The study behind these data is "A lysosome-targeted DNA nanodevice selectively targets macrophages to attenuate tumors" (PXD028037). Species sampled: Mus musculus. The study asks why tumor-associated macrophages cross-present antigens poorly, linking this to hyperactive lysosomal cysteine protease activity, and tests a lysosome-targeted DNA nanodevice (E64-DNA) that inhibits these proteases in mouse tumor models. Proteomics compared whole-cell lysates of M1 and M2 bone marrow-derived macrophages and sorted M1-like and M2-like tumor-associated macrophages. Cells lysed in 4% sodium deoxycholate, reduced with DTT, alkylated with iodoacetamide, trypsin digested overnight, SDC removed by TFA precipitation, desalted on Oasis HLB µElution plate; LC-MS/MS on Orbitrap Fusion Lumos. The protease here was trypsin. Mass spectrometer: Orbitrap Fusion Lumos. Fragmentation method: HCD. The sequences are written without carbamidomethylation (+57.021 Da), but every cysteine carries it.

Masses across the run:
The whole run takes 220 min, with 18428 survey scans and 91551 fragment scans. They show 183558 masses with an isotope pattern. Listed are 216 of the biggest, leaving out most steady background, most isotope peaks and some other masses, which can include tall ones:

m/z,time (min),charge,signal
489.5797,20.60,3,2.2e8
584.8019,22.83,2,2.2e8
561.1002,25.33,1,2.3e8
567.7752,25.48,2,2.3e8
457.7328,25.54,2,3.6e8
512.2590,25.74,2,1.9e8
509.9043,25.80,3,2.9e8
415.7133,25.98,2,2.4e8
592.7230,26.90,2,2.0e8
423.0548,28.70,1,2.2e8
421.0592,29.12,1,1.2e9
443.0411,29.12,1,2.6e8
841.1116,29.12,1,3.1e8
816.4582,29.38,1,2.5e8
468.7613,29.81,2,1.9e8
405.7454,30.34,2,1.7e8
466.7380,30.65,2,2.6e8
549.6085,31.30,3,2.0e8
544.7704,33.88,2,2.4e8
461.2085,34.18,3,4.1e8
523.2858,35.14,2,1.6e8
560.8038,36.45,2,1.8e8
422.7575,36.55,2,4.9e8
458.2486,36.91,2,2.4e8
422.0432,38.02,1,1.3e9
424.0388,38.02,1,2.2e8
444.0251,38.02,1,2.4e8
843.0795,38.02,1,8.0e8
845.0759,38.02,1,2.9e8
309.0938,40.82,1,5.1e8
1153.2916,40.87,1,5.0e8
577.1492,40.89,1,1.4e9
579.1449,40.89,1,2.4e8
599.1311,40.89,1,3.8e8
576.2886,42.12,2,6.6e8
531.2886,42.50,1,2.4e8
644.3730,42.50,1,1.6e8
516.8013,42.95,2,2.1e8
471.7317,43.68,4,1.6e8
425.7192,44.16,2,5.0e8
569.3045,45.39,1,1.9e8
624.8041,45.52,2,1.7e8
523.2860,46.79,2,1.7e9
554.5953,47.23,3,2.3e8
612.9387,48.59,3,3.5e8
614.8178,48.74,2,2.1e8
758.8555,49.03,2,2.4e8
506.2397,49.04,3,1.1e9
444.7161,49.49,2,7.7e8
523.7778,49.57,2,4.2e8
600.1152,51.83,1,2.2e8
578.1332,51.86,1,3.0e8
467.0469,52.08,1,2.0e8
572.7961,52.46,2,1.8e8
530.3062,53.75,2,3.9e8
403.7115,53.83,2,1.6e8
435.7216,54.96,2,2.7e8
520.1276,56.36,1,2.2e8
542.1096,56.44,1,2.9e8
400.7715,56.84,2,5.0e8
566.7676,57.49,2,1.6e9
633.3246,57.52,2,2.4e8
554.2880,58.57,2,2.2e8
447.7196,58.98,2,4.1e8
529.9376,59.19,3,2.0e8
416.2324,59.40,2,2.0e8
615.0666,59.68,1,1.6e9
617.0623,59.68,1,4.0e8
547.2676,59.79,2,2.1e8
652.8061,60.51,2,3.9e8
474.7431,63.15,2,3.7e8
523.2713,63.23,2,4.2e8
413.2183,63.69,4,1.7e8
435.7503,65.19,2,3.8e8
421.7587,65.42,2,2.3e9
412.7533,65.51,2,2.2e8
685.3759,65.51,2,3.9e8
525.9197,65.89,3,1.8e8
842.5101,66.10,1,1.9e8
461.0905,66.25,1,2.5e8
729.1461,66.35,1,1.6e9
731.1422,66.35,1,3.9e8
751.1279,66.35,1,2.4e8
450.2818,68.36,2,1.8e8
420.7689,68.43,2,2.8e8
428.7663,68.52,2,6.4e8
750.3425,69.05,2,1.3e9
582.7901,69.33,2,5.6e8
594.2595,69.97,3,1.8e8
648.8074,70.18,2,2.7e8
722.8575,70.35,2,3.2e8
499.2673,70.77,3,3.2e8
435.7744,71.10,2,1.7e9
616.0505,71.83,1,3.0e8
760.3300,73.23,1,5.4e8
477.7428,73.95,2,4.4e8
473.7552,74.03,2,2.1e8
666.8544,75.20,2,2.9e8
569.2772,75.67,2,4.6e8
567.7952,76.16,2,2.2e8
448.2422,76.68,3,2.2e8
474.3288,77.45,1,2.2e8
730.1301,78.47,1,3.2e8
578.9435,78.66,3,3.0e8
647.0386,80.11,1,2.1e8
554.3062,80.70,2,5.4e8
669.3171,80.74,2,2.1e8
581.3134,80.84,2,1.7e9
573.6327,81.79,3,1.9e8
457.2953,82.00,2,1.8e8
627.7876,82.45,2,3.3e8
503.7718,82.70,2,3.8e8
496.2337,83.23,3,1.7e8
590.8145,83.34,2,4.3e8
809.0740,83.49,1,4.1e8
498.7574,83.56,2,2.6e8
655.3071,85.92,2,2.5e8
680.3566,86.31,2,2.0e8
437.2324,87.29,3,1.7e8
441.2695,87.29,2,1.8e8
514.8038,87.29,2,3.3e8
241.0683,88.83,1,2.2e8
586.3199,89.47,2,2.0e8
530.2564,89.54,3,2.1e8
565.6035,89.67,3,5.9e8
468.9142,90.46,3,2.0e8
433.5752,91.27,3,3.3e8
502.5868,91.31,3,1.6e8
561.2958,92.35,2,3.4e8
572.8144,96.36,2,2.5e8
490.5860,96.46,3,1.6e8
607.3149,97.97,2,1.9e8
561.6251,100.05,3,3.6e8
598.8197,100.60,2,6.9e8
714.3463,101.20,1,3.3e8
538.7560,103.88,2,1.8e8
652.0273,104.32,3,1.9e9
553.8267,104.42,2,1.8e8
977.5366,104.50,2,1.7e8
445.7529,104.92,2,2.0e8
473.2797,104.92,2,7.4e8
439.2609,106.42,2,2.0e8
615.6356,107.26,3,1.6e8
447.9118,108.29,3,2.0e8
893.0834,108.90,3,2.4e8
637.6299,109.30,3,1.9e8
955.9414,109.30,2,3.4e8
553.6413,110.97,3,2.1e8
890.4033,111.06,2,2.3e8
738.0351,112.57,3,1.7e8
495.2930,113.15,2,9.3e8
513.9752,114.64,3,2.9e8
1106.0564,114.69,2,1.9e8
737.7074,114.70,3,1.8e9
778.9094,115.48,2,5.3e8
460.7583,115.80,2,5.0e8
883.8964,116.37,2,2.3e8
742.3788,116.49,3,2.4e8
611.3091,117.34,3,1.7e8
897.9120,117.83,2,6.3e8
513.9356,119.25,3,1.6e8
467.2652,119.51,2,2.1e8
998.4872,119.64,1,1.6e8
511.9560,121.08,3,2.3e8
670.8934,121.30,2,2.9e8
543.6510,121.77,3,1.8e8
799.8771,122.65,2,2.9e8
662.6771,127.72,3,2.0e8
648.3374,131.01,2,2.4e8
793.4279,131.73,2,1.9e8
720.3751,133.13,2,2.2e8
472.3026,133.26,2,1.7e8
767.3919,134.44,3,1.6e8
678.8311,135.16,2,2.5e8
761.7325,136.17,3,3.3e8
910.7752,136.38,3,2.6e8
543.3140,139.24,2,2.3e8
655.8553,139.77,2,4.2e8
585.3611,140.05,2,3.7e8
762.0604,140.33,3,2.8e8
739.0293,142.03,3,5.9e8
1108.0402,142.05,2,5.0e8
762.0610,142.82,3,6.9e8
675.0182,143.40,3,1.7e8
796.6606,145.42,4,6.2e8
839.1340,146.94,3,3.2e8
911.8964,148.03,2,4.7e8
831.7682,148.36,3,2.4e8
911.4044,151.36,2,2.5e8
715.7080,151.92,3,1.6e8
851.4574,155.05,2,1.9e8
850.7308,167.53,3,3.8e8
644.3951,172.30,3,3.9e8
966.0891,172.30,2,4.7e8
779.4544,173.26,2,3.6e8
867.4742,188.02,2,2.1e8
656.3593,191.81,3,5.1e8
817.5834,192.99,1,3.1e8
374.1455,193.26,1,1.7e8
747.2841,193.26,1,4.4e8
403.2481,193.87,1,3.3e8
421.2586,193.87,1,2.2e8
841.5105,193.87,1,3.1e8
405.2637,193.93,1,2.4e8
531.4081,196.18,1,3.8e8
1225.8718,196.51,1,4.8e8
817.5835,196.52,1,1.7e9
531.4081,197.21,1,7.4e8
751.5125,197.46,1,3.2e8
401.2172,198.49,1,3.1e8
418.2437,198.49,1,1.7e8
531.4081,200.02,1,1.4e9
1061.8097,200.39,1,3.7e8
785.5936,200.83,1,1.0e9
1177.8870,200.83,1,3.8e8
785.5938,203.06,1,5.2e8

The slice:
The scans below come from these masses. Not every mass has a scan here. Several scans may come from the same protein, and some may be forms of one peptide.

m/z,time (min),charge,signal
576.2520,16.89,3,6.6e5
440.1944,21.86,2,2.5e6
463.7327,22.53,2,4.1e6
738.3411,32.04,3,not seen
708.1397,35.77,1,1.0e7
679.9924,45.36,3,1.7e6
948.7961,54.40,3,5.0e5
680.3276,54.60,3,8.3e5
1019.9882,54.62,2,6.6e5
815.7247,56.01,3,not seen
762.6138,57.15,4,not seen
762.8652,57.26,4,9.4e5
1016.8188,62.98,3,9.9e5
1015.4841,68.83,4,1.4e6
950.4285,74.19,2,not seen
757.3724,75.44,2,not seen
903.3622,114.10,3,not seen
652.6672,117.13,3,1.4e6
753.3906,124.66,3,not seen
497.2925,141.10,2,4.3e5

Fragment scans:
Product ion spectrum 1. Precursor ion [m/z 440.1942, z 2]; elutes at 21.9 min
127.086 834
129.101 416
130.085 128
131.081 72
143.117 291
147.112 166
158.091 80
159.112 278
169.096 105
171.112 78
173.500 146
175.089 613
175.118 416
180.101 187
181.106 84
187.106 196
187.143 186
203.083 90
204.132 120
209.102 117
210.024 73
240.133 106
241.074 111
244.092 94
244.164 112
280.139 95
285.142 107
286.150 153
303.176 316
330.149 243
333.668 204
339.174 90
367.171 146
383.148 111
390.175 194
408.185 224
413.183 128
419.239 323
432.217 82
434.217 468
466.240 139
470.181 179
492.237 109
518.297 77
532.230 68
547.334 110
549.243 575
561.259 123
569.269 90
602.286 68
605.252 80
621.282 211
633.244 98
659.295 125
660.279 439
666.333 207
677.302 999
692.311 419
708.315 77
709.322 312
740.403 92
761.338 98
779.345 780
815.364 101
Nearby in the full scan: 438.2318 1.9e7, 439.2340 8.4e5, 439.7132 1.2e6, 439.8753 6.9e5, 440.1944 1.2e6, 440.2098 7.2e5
Fragment matches:
mz,ion
677.30,y5
175.09,a2
549.24,y4
434.22,y3
660.28,y5-NH3
175.12,y1
303.18,y2
330.15,y5-H2O++
286.15,y2-NH3
659.30,y5-H2O
203.08,b2
158.09,y1-NH3
Peptide matches:
1) AMQDMQR | confident

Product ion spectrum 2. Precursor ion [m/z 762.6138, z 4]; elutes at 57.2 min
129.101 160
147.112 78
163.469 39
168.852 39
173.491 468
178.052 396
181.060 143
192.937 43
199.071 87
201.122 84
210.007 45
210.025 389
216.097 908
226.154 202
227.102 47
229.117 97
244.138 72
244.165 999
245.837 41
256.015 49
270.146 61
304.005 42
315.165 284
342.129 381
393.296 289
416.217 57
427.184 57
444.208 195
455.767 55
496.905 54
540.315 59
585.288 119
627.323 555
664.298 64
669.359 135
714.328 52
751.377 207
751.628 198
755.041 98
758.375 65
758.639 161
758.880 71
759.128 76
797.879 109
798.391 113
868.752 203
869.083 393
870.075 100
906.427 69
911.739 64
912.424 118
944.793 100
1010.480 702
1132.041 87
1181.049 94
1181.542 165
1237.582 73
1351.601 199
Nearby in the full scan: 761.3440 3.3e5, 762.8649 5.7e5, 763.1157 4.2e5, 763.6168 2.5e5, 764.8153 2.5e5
Fragment matches:
mz,ion
244.17,y2
216.10,b2
1010.48,b9
627.32,y11++
869.08,y23+++ 13C
342.13,int. PED
315.17,b3
868.75,y23+++
226.15,y2-H2O
444.21,b4
1181.54,y21-NH3++ 13C
129.10,y1-H2O
669.36,int. PKSQVE
585.29,y5
797.88,y14++
944.79,y25+++
755.04,y20+++
229.12,int. VE
1181.05,y21-NH3++
199.07,b2-NH3
1132.04,y20++
201.12,int. VE-CO
147.11,y1
540.32,int. PKSQV
416.22,a4
427.18,b4-NH3
714.33,y6
227.10,int. EP
Peptide matches:
1) SQVEPEDPKSQVEPEDPKSQVEPEDPK | probable

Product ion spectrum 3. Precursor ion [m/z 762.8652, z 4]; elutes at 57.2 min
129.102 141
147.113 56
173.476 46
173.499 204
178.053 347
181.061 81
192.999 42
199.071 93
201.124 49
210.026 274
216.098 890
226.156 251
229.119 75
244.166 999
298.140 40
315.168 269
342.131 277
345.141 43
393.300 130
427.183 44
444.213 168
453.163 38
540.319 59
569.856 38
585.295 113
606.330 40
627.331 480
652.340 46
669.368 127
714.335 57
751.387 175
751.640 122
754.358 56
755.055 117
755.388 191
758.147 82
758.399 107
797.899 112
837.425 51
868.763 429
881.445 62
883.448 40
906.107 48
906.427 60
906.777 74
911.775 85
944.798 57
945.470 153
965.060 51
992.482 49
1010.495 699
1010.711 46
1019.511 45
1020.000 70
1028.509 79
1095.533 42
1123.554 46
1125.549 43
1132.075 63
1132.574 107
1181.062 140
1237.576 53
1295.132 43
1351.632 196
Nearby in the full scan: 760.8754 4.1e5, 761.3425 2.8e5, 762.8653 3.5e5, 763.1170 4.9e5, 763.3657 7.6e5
Fragment matches:
mz,ion
244.17,y2
216.10,b2
1010.50,b9
627.33,y11++
868.76,y23+++
342.13,int. PED
315.17,b3
1351.63,y12-NH3
755.39,y20+++ 13C
444.21,b4
1181.06,y21-NH3++
669.37,int. PKSQVE
755.06,y20+++
585.30,y5
797.90,y14++
1132.57,y20++ 13C
199.07,b2-NH3
911.78,y24+++
1028.51,y9
229.12,int. VE
1132.08,y20++
540.32,int. PKSQV
944.80,y25+++
714.34,y6
147.11,y1
992.48,b9-H2O
201.12,int. VE-CO
1123.55,y20-NH3++
1019.51,y18++
427.18,b4-NH3
298.14,b3-NH3
Peptide matches:
1) SQVEPEDPKSQVEPEDPKSQVEPEDPK with an M+1 precursor | probable

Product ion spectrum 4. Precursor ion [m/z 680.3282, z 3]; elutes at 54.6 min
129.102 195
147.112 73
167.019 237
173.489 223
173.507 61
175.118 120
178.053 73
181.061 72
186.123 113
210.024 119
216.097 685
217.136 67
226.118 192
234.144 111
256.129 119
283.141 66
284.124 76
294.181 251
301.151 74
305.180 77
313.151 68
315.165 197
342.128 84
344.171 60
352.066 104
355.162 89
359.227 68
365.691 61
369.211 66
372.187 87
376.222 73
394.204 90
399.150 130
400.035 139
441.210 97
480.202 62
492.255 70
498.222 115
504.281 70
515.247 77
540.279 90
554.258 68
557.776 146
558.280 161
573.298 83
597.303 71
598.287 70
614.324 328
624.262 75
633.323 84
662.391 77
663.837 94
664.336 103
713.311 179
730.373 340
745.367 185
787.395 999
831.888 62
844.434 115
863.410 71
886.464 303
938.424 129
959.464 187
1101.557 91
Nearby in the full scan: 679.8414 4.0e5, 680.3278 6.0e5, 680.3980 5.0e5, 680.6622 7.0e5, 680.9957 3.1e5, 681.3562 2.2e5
Fragment matches:
mz,ion
787.40,y8
216.10,b2
730.37,y7
886.46,y9
315.17,b3
129.10,y1-H2O
226.12,int. PQ
713.31,b7
399.15,int. GPED
938.42,b9
234.14,y2
664.34,y13++ 13C
441.21,int. PQSQ
663.84,y13++
1101.56,y11
394.20,y8++
540.28,int. PQSQV
355.16,b4-NH3
372.19,b4
633.32,y6
342.13,int. PED
305.18,y3
284.12,int. GPE
147.11,y1
376.22,y4
597.30,int. PQSQVG
504.28,y5
598.29,b6
313.15,int. PQS
365.69,y7++
Peptide matches:
1) SQVGPEDPQSQVGPEQAASK | confident
Likely interfering peptide: VDGKDVMPEVNR [z=2] - y1 175.12, b5 515.25, y5 614.32, y6 745.37, y7 844.43, y8 959.46

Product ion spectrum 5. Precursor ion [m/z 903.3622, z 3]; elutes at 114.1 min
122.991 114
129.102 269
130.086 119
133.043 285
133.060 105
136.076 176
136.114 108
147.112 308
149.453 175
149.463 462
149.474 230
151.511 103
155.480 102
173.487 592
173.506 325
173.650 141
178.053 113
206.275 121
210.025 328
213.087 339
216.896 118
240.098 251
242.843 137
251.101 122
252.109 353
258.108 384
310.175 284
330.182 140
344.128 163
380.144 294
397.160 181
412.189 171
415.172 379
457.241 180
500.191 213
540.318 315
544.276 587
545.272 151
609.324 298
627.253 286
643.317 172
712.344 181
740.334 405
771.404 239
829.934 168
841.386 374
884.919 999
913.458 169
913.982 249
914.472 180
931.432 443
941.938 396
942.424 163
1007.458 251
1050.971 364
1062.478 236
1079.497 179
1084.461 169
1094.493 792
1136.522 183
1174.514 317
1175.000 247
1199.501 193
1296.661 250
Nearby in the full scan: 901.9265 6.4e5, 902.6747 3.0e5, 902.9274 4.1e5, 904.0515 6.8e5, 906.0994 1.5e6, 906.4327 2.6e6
Fragment matches:
mz,ion
544.28,y4
931.43,y7
740.33,b6
415.17,b3
841.39,b7
252.11,b2
147.11,y1
627.25,b5
133.04,immonium C(cam)
310.18,y2
129.10,y1-H2O
771.40,y6
1062.48,y8
1199.50,b10
712.34,a6
397.16,b3-H2O
457.24,y3
136.08,immonium Y
412.19,b7-H2O++
1084.46,b9
130.09,y1-NH3
Peptide matches:
1) HNYPDLTDQDCN(deam)GDMCNLSFYK | probable

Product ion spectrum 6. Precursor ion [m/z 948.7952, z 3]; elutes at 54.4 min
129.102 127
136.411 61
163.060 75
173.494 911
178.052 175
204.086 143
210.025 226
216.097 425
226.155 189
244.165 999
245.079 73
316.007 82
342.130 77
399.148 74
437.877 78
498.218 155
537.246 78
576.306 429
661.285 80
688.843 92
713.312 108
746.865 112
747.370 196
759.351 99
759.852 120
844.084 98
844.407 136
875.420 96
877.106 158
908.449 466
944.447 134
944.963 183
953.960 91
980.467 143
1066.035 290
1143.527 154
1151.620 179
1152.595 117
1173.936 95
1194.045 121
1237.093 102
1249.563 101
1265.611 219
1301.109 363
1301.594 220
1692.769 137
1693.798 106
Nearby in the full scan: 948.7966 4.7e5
Fragment matches:
mz,ion
244.17,y2
908.45,y9-H2O
576.31,y11++
216.10,b2
1066.04,y20++
747.37,y14++ 13C
226.16,y2-H2O
1692.77,b16
129.10,y1-H2O
746.87,y14++
713.31,b7
342.13,int. PED
399.15,int. GPED
Peptide matches:
1) SQVGPEDPKGQVEPEDPKGQVGPEDPK with an M+1 precursor | possible

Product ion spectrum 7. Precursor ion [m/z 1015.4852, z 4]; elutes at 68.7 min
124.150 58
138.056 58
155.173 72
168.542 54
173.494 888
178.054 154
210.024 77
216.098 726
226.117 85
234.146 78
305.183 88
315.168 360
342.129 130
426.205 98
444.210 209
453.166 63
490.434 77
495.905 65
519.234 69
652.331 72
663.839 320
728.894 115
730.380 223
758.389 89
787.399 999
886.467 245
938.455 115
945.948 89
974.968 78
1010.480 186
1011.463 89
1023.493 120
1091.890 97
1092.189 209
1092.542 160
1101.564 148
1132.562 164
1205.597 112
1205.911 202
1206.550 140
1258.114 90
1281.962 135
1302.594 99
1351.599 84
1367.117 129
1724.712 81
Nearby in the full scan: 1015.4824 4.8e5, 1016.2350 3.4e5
Fragment matches:
mz,ion
787.40,y8
216.10,b2
315.17,b3
663.84,y13++
886.47,y9
730.38,y7
444.21,b4
1010.48,b9
1132.56,y22++
1101.56,y11
342.13,int. PED
426.21,b4-H2O
305.18,y3
226.12,int. PQ
234.15,y2
Peptide matches:
1) SQVEPEDPKSQVEPEDPKSQVGPEDPQSQVGPEQAASK with an M+1 precursor | probable

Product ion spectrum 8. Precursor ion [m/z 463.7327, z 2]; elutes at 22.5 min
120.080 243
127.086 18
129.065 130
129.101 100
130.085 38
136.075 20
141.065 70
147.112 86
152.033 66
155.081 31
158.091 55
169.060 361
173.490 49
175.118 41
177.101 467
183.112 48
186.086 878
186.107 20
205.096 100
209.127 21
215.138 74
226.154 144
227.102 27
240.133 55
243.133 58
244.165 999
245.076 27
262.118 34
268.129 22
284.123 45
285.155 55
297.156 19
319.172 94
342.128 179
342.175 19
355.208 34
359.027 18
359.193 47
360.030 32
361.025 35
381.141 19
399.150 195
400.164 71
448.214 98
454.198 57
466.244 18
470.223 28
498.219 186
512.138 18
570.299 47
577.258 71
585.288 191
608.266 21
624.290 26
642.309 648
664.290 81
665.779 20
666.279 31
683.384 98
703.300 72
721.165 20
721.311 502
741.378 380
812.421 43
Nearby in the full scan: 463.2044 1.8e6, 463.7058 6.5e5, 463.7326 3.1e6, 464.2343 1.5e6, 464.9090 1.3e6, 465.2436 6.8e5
Fragment matches:
mz,ion
244.17,y2
186.09,b2
642.31,y6
741.38,y7
169.06,b2-NH3
399.15,int. GPED
585.29,y5
342.13,int. PED
226.15,y2-H2O
129.10,y1-H2O
147.11,y1
285.16,b3
158.09,a2
359.19,y3
284.12,int. GPE
130.09,y1-NH3
666.28,b7-NH3
155.08,int. GP
470.22,y4-H2O
227.10,int. PE
245.08,int. ED
624.29,y6-H2O
268.13,b3-NH3
342.18,b4
127.09,int. GP-CO
Peptide matches:
1) GQVGPEDPK | confident
Likely interfering peptide: GFGSEEGSR [z=2] - y1 175.12, b2 205.10, b3 262.12, y3 319.17, y4 448.21, y5 577.26, y6 664.29, y7 721.31

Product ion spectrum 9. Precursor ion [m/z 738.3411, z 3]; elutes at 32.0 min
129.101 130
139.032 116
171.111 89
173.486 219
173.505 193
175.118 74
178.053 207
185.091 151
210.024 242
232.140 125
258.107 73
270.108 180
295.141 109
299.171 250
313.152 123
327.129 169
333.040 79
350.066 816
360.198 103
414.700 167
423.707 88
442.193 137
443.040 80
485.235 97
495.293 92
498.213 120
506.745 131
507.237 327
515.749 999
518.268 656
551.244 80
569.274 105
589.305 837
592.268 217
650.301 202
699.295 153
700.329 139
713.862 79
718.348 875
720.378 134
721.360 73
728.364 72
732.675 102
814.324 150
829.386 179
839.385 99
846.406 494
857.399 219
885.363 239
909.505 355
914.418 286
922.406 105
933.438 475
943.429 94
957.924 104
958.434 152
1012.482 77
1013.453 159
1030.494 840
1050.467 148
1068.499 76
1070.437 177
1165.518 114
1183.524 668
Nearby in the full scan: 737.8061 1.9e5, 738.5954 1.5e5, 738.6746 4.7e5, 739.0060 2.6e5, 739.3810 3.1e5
Fragment matches:
mz,ion
515.75,y10++
718.35,y7
1030.49,y10
589.31,y6
1183.52,b12
518.27,y5
846.41,y8
933.44,y9
507.24,y10-NH3++
914.42,b9
299.17,b3
857.40,b8
592.27,b12++
650.30,y13++
270.11,int. PGD
829.39,y8-NH3
327.13,int. GPGD
414.70,y8-H2O++
958.43,y19++ 13C
185.09,int. PS
1050.47,y21++
442.19,int. PSQE
506.75,y10-H2O++
232.14,y2
313.15,int. PSQ
1165.52,b12-H2O
295.14,int. PSQ-H2O
922.41,y18++
957.92,y19++
360.20,y3
839.39,b8-H2O
485.24,b5
171.11,b2
423.71,y8++
1012.48,y10-H2O
1068.50,b11
175.12,y1
258.11,int. QE
728.36,b7
Peptide matches:
1) LGQADKDEGPGDPSQEAGTQGR | confident

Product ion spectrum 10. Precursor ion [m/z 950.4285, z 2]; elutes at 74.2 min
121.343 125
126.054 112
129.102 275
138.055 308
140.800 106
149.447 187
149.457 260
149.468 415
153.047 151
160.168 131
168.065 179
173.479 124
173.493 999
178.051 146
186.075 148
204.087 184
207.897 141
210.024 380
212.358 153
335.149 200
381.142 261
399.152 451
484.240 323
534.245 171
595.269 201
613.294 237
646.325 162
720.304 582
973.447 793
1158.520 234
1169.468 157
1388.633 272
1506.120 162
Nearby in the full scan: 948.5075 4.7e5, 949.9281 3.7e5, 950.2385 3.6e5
Fragment matches:
mz,ion
973.45,y9
720.30,y6
399.15,b4
129.10,y1-H2O
1388.63,y13
381.14,b4-H2O
613.29,b6
1158.52,y11
595.27,b6-H2O
534.25,y4
Peptide matches:
1) (pyro)-QETGITEGQGPVGEEEEK | probable

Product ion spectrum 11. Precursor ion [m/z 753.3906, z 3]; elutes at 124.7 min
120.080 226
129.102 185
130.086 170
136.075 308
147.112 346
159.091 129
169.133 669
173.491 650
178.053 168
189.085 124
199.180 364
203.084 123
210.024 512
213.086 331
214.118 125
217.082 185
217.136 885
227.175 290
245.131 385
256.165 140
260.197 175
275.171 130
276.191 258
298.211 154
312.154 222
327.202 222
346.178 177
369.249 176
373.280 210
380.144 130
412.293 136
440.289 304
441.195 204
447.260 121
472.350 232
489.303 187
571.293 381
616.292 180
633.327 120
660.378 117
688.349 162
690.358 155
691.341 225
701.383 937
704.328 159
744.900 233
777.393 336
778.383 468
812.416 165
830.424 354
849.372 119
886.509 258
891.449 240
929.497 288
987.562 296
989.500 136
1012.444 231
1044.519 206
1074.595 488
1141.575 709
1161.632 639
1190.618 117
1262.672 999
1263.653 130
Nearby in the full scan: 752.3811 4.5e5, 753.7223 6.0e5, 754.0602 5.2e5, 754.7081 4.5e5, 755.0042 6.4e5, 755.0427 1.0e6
Fragment matches:
mz,ion
701.38,y6
1141.58,y10
571.29,y10++
199.18,a2
830.42,y7
147.11,y1
136.08,immonium Y
440.29,b5
227.18,b2
929.50,y8
312.15,int. PDV
327.20,int. LAAA
1044.52,y9
441.20,int. PDVE
489.30,y4
129.10,y1-H2O
369.25,b4
130.09,y1-NH3
812.42,y7-H2O
298.21,b3
256.17,int. LAA
412.29,a5
380.14,int. YSE
275.17,y2
214.12,int. AAA
Peptide matches:
1) LLAAALGYSEQPDVEPDTLQK | confident

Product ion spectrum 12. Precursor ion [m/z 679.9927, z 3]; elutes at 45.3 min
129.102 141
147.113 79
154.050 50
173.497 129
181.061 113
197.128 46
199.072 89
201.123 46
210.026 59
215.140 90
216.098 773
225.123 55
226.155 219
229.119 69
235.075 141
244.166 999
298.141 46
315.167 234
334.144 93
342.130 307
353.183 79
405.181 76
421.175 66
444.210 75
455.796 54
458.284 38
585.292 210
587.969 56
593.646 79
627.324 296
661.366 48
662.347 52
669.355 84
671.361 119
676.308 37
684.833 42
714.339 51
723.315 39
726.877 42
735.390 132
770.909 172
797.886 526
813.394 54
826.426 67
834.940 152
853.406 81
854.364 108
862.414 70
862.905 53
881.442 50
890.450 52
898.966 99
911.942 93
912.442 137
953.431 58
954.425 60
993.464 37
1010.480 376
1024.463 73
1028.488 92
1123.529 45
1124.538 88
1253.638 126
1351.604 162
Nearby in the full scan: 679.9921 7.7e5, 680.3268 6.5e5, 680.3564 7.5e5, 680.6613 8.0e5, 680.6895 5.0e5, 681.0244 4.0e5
Against scan 2, this peptide measures about 1009.47 Da lighter. Recurring here: that scan's b4, b9, y1, y2, y5, y6, y11++ and y14++.
Fragment matches:
mz,ion
244.17,y2
216.10,b2
797.89,y14++
1010.48,b9
342.13,int. PED
627.32,y11++
315.17,b3
226.16,y2-H2O
585.29,y5
129.10,y1-H2O
912.44,y16++ 13C
1253.64,y11
911.94,y16++
1028.49,y9
199.07,b2-NH3
669.36,int. PKSQVE
853.41,y15-H2O++
147.11,y1
444.21,b4
862.41,y15++
229.12,int. VE
813.39,y7
714.34,y6
298.14,b3-NH3
201.12,int. VE-CO
684.83,y12++
993.46,b9-NH3
Peptide matches:
1) SQVEPEDPKSQVEPEDPK | confident
Likely interfering peptide: SM(ox)VAVMDSDTTGK [z=2] - b2 235.08, b3 334.14, b4 405.18, y7 723.32, y9 953.43, y10 1024.46, y11 1123.53

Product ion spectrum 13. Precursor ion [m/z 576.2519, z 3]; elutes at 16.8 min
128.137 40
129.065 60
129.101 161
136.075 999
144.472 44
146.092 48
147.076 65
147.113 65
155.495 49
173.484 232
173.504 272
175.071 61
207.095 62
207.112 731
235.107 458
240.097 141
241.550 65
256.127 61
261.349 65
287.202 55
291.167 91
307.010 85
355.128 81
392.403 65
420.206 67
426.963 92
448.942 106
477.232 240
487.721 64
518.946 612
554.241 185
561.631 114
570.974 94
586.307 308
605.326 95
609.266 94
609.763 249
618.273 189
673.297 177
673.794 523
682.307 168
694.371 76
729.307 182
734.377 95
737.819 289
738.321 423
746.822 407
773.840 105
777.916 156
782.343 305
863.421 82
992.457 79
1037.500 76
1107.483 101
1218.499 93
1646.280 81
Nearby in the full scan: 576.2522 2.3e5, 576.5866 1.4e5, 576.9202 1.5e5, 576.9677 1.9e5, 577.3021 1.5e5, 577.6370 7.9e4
Fragment matches:
mz,ion
136.08,immonium Y
207.11,a2
673.79,y12-NH3++
235.11,b2
738.32,y13-NH3++
746.82,y13++
782.34,y14++
737.82,y13-H2O++
609.76,y11-NH3++
477.23,y5
618.27,y11++
554.24,y10++
673.30,y12-H2O++
682.31,y12++
129.10,y1-H2O
773.84,y14-NH3++
1107.48,y10
734.38,y7
605.33,y6
609.27,y11-H2O++
1218.50,y11-NH3
291.17,y3
863.42,y8
992.46,y9
420.21,y4
147.11,y1
487.72,y9-H2O++
Peptide matches:
1) YAEQQDEEEKGEGSK | confident

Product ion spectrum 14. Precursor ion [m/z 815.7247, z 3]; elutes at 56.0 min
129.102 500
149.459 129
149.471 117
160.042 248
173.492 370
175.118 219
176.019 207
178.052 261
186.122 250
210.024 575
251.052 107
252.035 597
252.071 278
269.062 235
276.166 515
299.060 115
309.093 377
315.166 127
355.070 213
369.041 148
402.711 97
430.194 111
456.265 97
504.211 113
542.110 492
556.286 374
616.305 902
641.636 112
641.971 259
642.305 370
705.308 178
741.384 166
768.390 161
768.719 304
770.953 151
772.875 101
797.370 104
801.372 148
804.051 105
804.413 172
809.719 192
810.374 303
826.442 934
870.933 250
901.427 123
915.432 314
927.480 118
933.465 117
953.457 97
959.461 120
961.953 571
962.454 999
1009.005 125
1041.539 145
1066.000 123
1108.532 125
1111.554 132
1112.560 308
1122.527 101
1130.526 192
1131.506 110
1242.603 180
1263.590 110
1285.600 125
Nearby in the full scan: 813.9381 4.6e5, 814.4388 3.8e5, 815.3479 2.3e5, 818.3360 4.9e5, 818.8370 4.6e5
Fragment matches:
mz,ion
826.44,y7
616.31,y5
276.17,y2
915.43,b17++
810.37,b15++
870.93,y15++
186.12,b2
175.12,y1
1130.53,y20++
809.72,precursor-H2O+++
705.31,b7
1041.54,y9
315.17,b3
1285.60,y11
901.43,b9
1066.00,y19++
927.48,y8
504.21,int. MKDE
430.19,b4
772.88,y13++
456.27,int. PVMK
Peptide matches:
1) GKEDSSTPVMKDENTPIPQDTR | confident

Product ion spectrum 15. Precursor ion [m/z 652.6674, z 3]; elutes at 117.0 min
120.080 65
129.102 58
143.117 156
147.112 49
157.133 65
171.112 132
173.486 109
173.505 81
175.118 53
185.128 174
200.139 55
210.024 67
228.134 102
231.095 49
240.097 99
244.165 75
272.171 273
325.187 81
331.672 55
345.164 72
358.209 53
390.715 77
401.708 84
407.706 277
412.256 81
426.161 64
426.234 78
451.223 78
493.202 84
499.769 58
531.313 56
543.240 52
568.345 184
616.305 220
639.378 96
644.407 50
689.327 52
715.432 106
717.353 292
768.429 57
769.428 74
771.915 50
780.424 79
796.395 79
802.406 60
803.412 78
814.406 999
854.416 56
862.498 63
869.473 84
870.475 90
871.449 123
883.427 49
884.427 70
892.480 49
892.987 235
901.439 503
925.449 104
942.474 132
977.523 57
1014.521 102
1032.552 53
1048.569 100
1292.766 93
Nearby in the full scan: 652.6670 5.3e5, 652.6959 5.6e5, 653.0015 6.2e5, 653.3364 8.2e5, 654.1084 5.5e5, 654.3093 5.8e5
Fragment matches:
mz,ion
814.41,y7
901.44,y8
717.35,y6
407.71,y7++
272.17,y2
616.31,y5
185.13,b2
942.47,b9
925.45,b9-NH3
228.13,int. LN
1014.52,y9
412.26,b4
796.40,y7-H2O
451.22,y8++
157.13,a2
854.42,b8-NH3
200.14,int. LN-CO
175.12,y1
543.24,int. PTSQE
883.43,y8-H2O
Peptide matches:
1) IALNLEGCALSPTSQEPR | confident
Likely interfering peptide: EQADFAIEALAK [z=2] - y1 147.11, y5 531.31, y7 715.43, y8 862.50, y10 1048.57

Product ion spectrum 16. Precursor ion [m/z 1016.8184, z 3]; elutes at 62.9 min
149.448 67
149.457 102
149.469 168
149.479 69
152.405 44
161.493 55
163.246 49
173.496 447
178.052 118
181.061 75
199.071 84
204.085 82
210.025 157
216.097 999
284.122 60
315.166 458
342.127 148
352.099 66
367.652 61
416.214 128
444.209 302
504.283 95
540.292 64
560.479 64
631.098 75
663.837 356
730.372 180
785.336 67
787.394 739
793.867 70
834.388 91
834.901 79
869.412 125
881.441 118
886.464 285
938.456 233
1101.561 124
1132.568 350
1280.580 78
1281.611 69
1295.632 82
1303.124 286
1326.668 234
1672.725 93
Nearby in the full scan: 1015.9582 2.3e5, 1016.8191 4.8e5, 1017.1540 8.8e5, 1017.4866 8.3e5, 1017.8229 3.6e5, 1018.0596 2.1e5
Compared with scan 4, this peptide measures about 1009.47 Da heavier. The peaks in common include scan 4's b2, b3, y5, y7, y8, y9, y11 and y13++.
Fragment matches:
mz,ion
216.10,b2
787.39,y8
315.17,b3
663.84,y13++
1132.57,y22++
444.21,b4
1303.12,y25++
886.46,y9
1326.67,y13
730.37,y7
342.13,int. PED
416.21,a4
1101.56,y11
504.28,y5
834.39,y16++
199.07,b2-NH3
785.34,b7
284.12,int. GPE
Peptide matches:
1) SQVEPEDPKSQVGPEDPQSQVGPEQAASK | probable

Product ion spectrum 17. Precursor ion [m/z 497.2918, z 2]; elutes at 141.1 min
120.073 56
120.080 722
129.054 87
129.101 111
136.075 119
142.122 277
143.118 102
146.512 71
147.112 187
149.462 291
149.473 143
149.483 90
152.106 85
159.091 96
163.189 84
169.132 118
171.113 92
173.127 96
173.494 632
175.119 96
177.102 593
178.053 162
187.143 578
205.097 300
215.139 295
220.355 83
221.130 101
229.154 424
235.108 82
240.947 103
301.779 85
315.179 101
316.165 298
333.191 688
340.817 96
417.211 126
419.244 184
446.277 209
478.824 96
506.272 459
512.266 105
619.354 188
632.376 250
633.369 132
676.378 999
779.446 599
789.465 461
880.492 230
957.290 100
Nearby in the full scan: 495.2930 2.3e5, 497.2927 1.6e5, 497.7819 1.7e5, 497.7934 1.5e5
Fragment matches:
mz,ion
120.08,immonium F
333.19,y2
779.45,y6
187.14,a2
316.17,y2-NH3
215.14,b2
632.38,y5
880.49,y7
446.28,y3
147.11,y1
129.10,y1-H2O
315.18,y2-H2O
159.09,immonium W
Peptide matches:
1) LTFSVIWK | confident

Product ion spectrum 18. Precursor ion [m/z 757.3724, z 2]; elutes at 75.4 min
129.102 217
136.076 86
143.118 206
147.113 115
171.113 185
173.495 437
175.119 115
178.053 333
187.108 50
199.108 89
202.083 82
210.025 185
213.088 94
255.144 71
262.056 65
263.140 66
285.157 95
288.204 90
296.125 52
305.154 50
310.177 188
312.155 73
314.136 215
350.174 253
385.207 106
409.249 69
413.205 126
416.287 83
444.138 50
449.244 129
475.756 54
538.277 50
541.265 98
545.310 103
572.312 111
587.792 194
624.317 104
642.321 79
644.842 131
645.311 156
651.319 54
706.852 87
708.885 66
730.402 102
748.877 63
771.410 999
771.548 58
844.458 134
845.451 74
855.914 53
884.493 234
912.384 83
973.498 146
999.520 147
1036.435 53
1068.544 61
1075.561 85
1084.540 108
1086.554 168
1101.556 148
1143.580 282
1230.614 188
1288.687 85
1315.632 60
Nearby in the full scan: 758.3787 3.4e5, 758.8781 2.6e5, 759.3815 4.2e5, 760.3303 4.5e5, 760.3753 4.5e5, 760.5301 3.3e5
Fragment matches:
mz,ion
129.10,y1-H2O
314.14,b3
171.11,a2
1101.56,y10
973.50,y9
844.46,y8
413.21,b4
147.11,y1
1084.54,y10-NH3
385.21,a4
541.27,b5
199.11,b2
706.85,y13++
416.29,y4
748.88,precursor-NH3++
1315.63,y12
296.13,b3-H2O
Peptide matches:
1) TPDVQESPEDLGVK | confident
Likely interfering peptide: GINSGSDLPEEQLR [z=2] - y1 175.12, b3 285.16, y2 288.20, y4 545.31, y7 884.49, y8 999.52, y9 1086.55

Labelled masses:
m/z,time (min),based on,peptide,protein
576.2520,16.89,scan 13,YAEQQDEEEKGEGSK,Dhx29
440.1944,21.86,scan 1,AMQDMQR,Ogfr
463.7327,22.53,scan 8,GQVGPEDPK,Ogfr
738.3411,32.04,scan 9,LGQADKDEGPGDPSQEAGTQGR,Ogfr
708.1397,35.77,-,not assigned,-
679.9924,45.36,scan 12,SQVEPEDPKSQVEPEDPK,Ogfr
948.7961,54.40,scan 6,SQVGPEDPKGQVEPEDPKGQVGPEDPK with an M+1 precursor (uncertain),"Ogfr, if the peptide is right"
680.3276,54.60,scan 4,SQVGPEDPQSQVGPEQAASK,Ogfr
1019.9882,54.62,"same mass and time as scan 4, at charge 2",SQVGPEDPQSQVGPEQAASK,Ogfr
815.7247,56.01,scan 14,GKEDSSTPVMKDENTPIPQDTR,Dis3l2
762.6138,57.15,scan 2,SQVEPEDPKSQVEPEDPKSQVEPEDPK,Ogfr
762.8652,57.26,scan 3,SQVEPEDPKSQVEPEDPKSQVEPEDPK with an M+1 precursor,Ogfr
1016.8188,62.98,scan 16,SQVEPEDPKSQVGPEDPQSQVGPEQAASK,Ogfr
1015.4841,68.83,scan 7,SQVEPEDPKSQVEPEDPKSQVGPEDPQSQVGPEQAASK with an M+1 precursor,Ogfr
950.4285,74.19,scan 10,(pyro)-QETGITEGQGPVGEEEEK,Denr
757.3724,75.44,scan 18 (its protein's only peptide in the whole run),TPDVQESPEDLGVK,Usp16 (rests on one peptide)
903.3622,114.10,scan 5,HNYPDLTDQDCN(deam)GDMCNLSFYK,Ogfr
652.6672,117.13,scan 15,IALNLEGCALSPTSQEPR,Ogfr
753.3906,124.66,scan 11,LLAAALGYSEQPDVEPDTLQK,Dis3l2
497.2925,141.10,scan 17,LTFSVIWK,Dis3l2

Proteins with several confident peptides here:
- Scans 1, 2, 3, 4, 5, 7, 8, 9, 12, 15 and 16: 10 peptides of Opioid growth factor receptor (Ogfr, Q99PG2). These scans cover residues 58-64, 67-88, 297-318, 393-410, 518-526 and 554-600 of its 633 residues. Scan 6 may belong here too.
- Scans 11, 14 and 17: 3 peptides of DIS3-like exonuclease 2 (Dis3l2, Q8CI75). These scans cover residues 199-220, 460-467 and 712-732 of its 870 residues.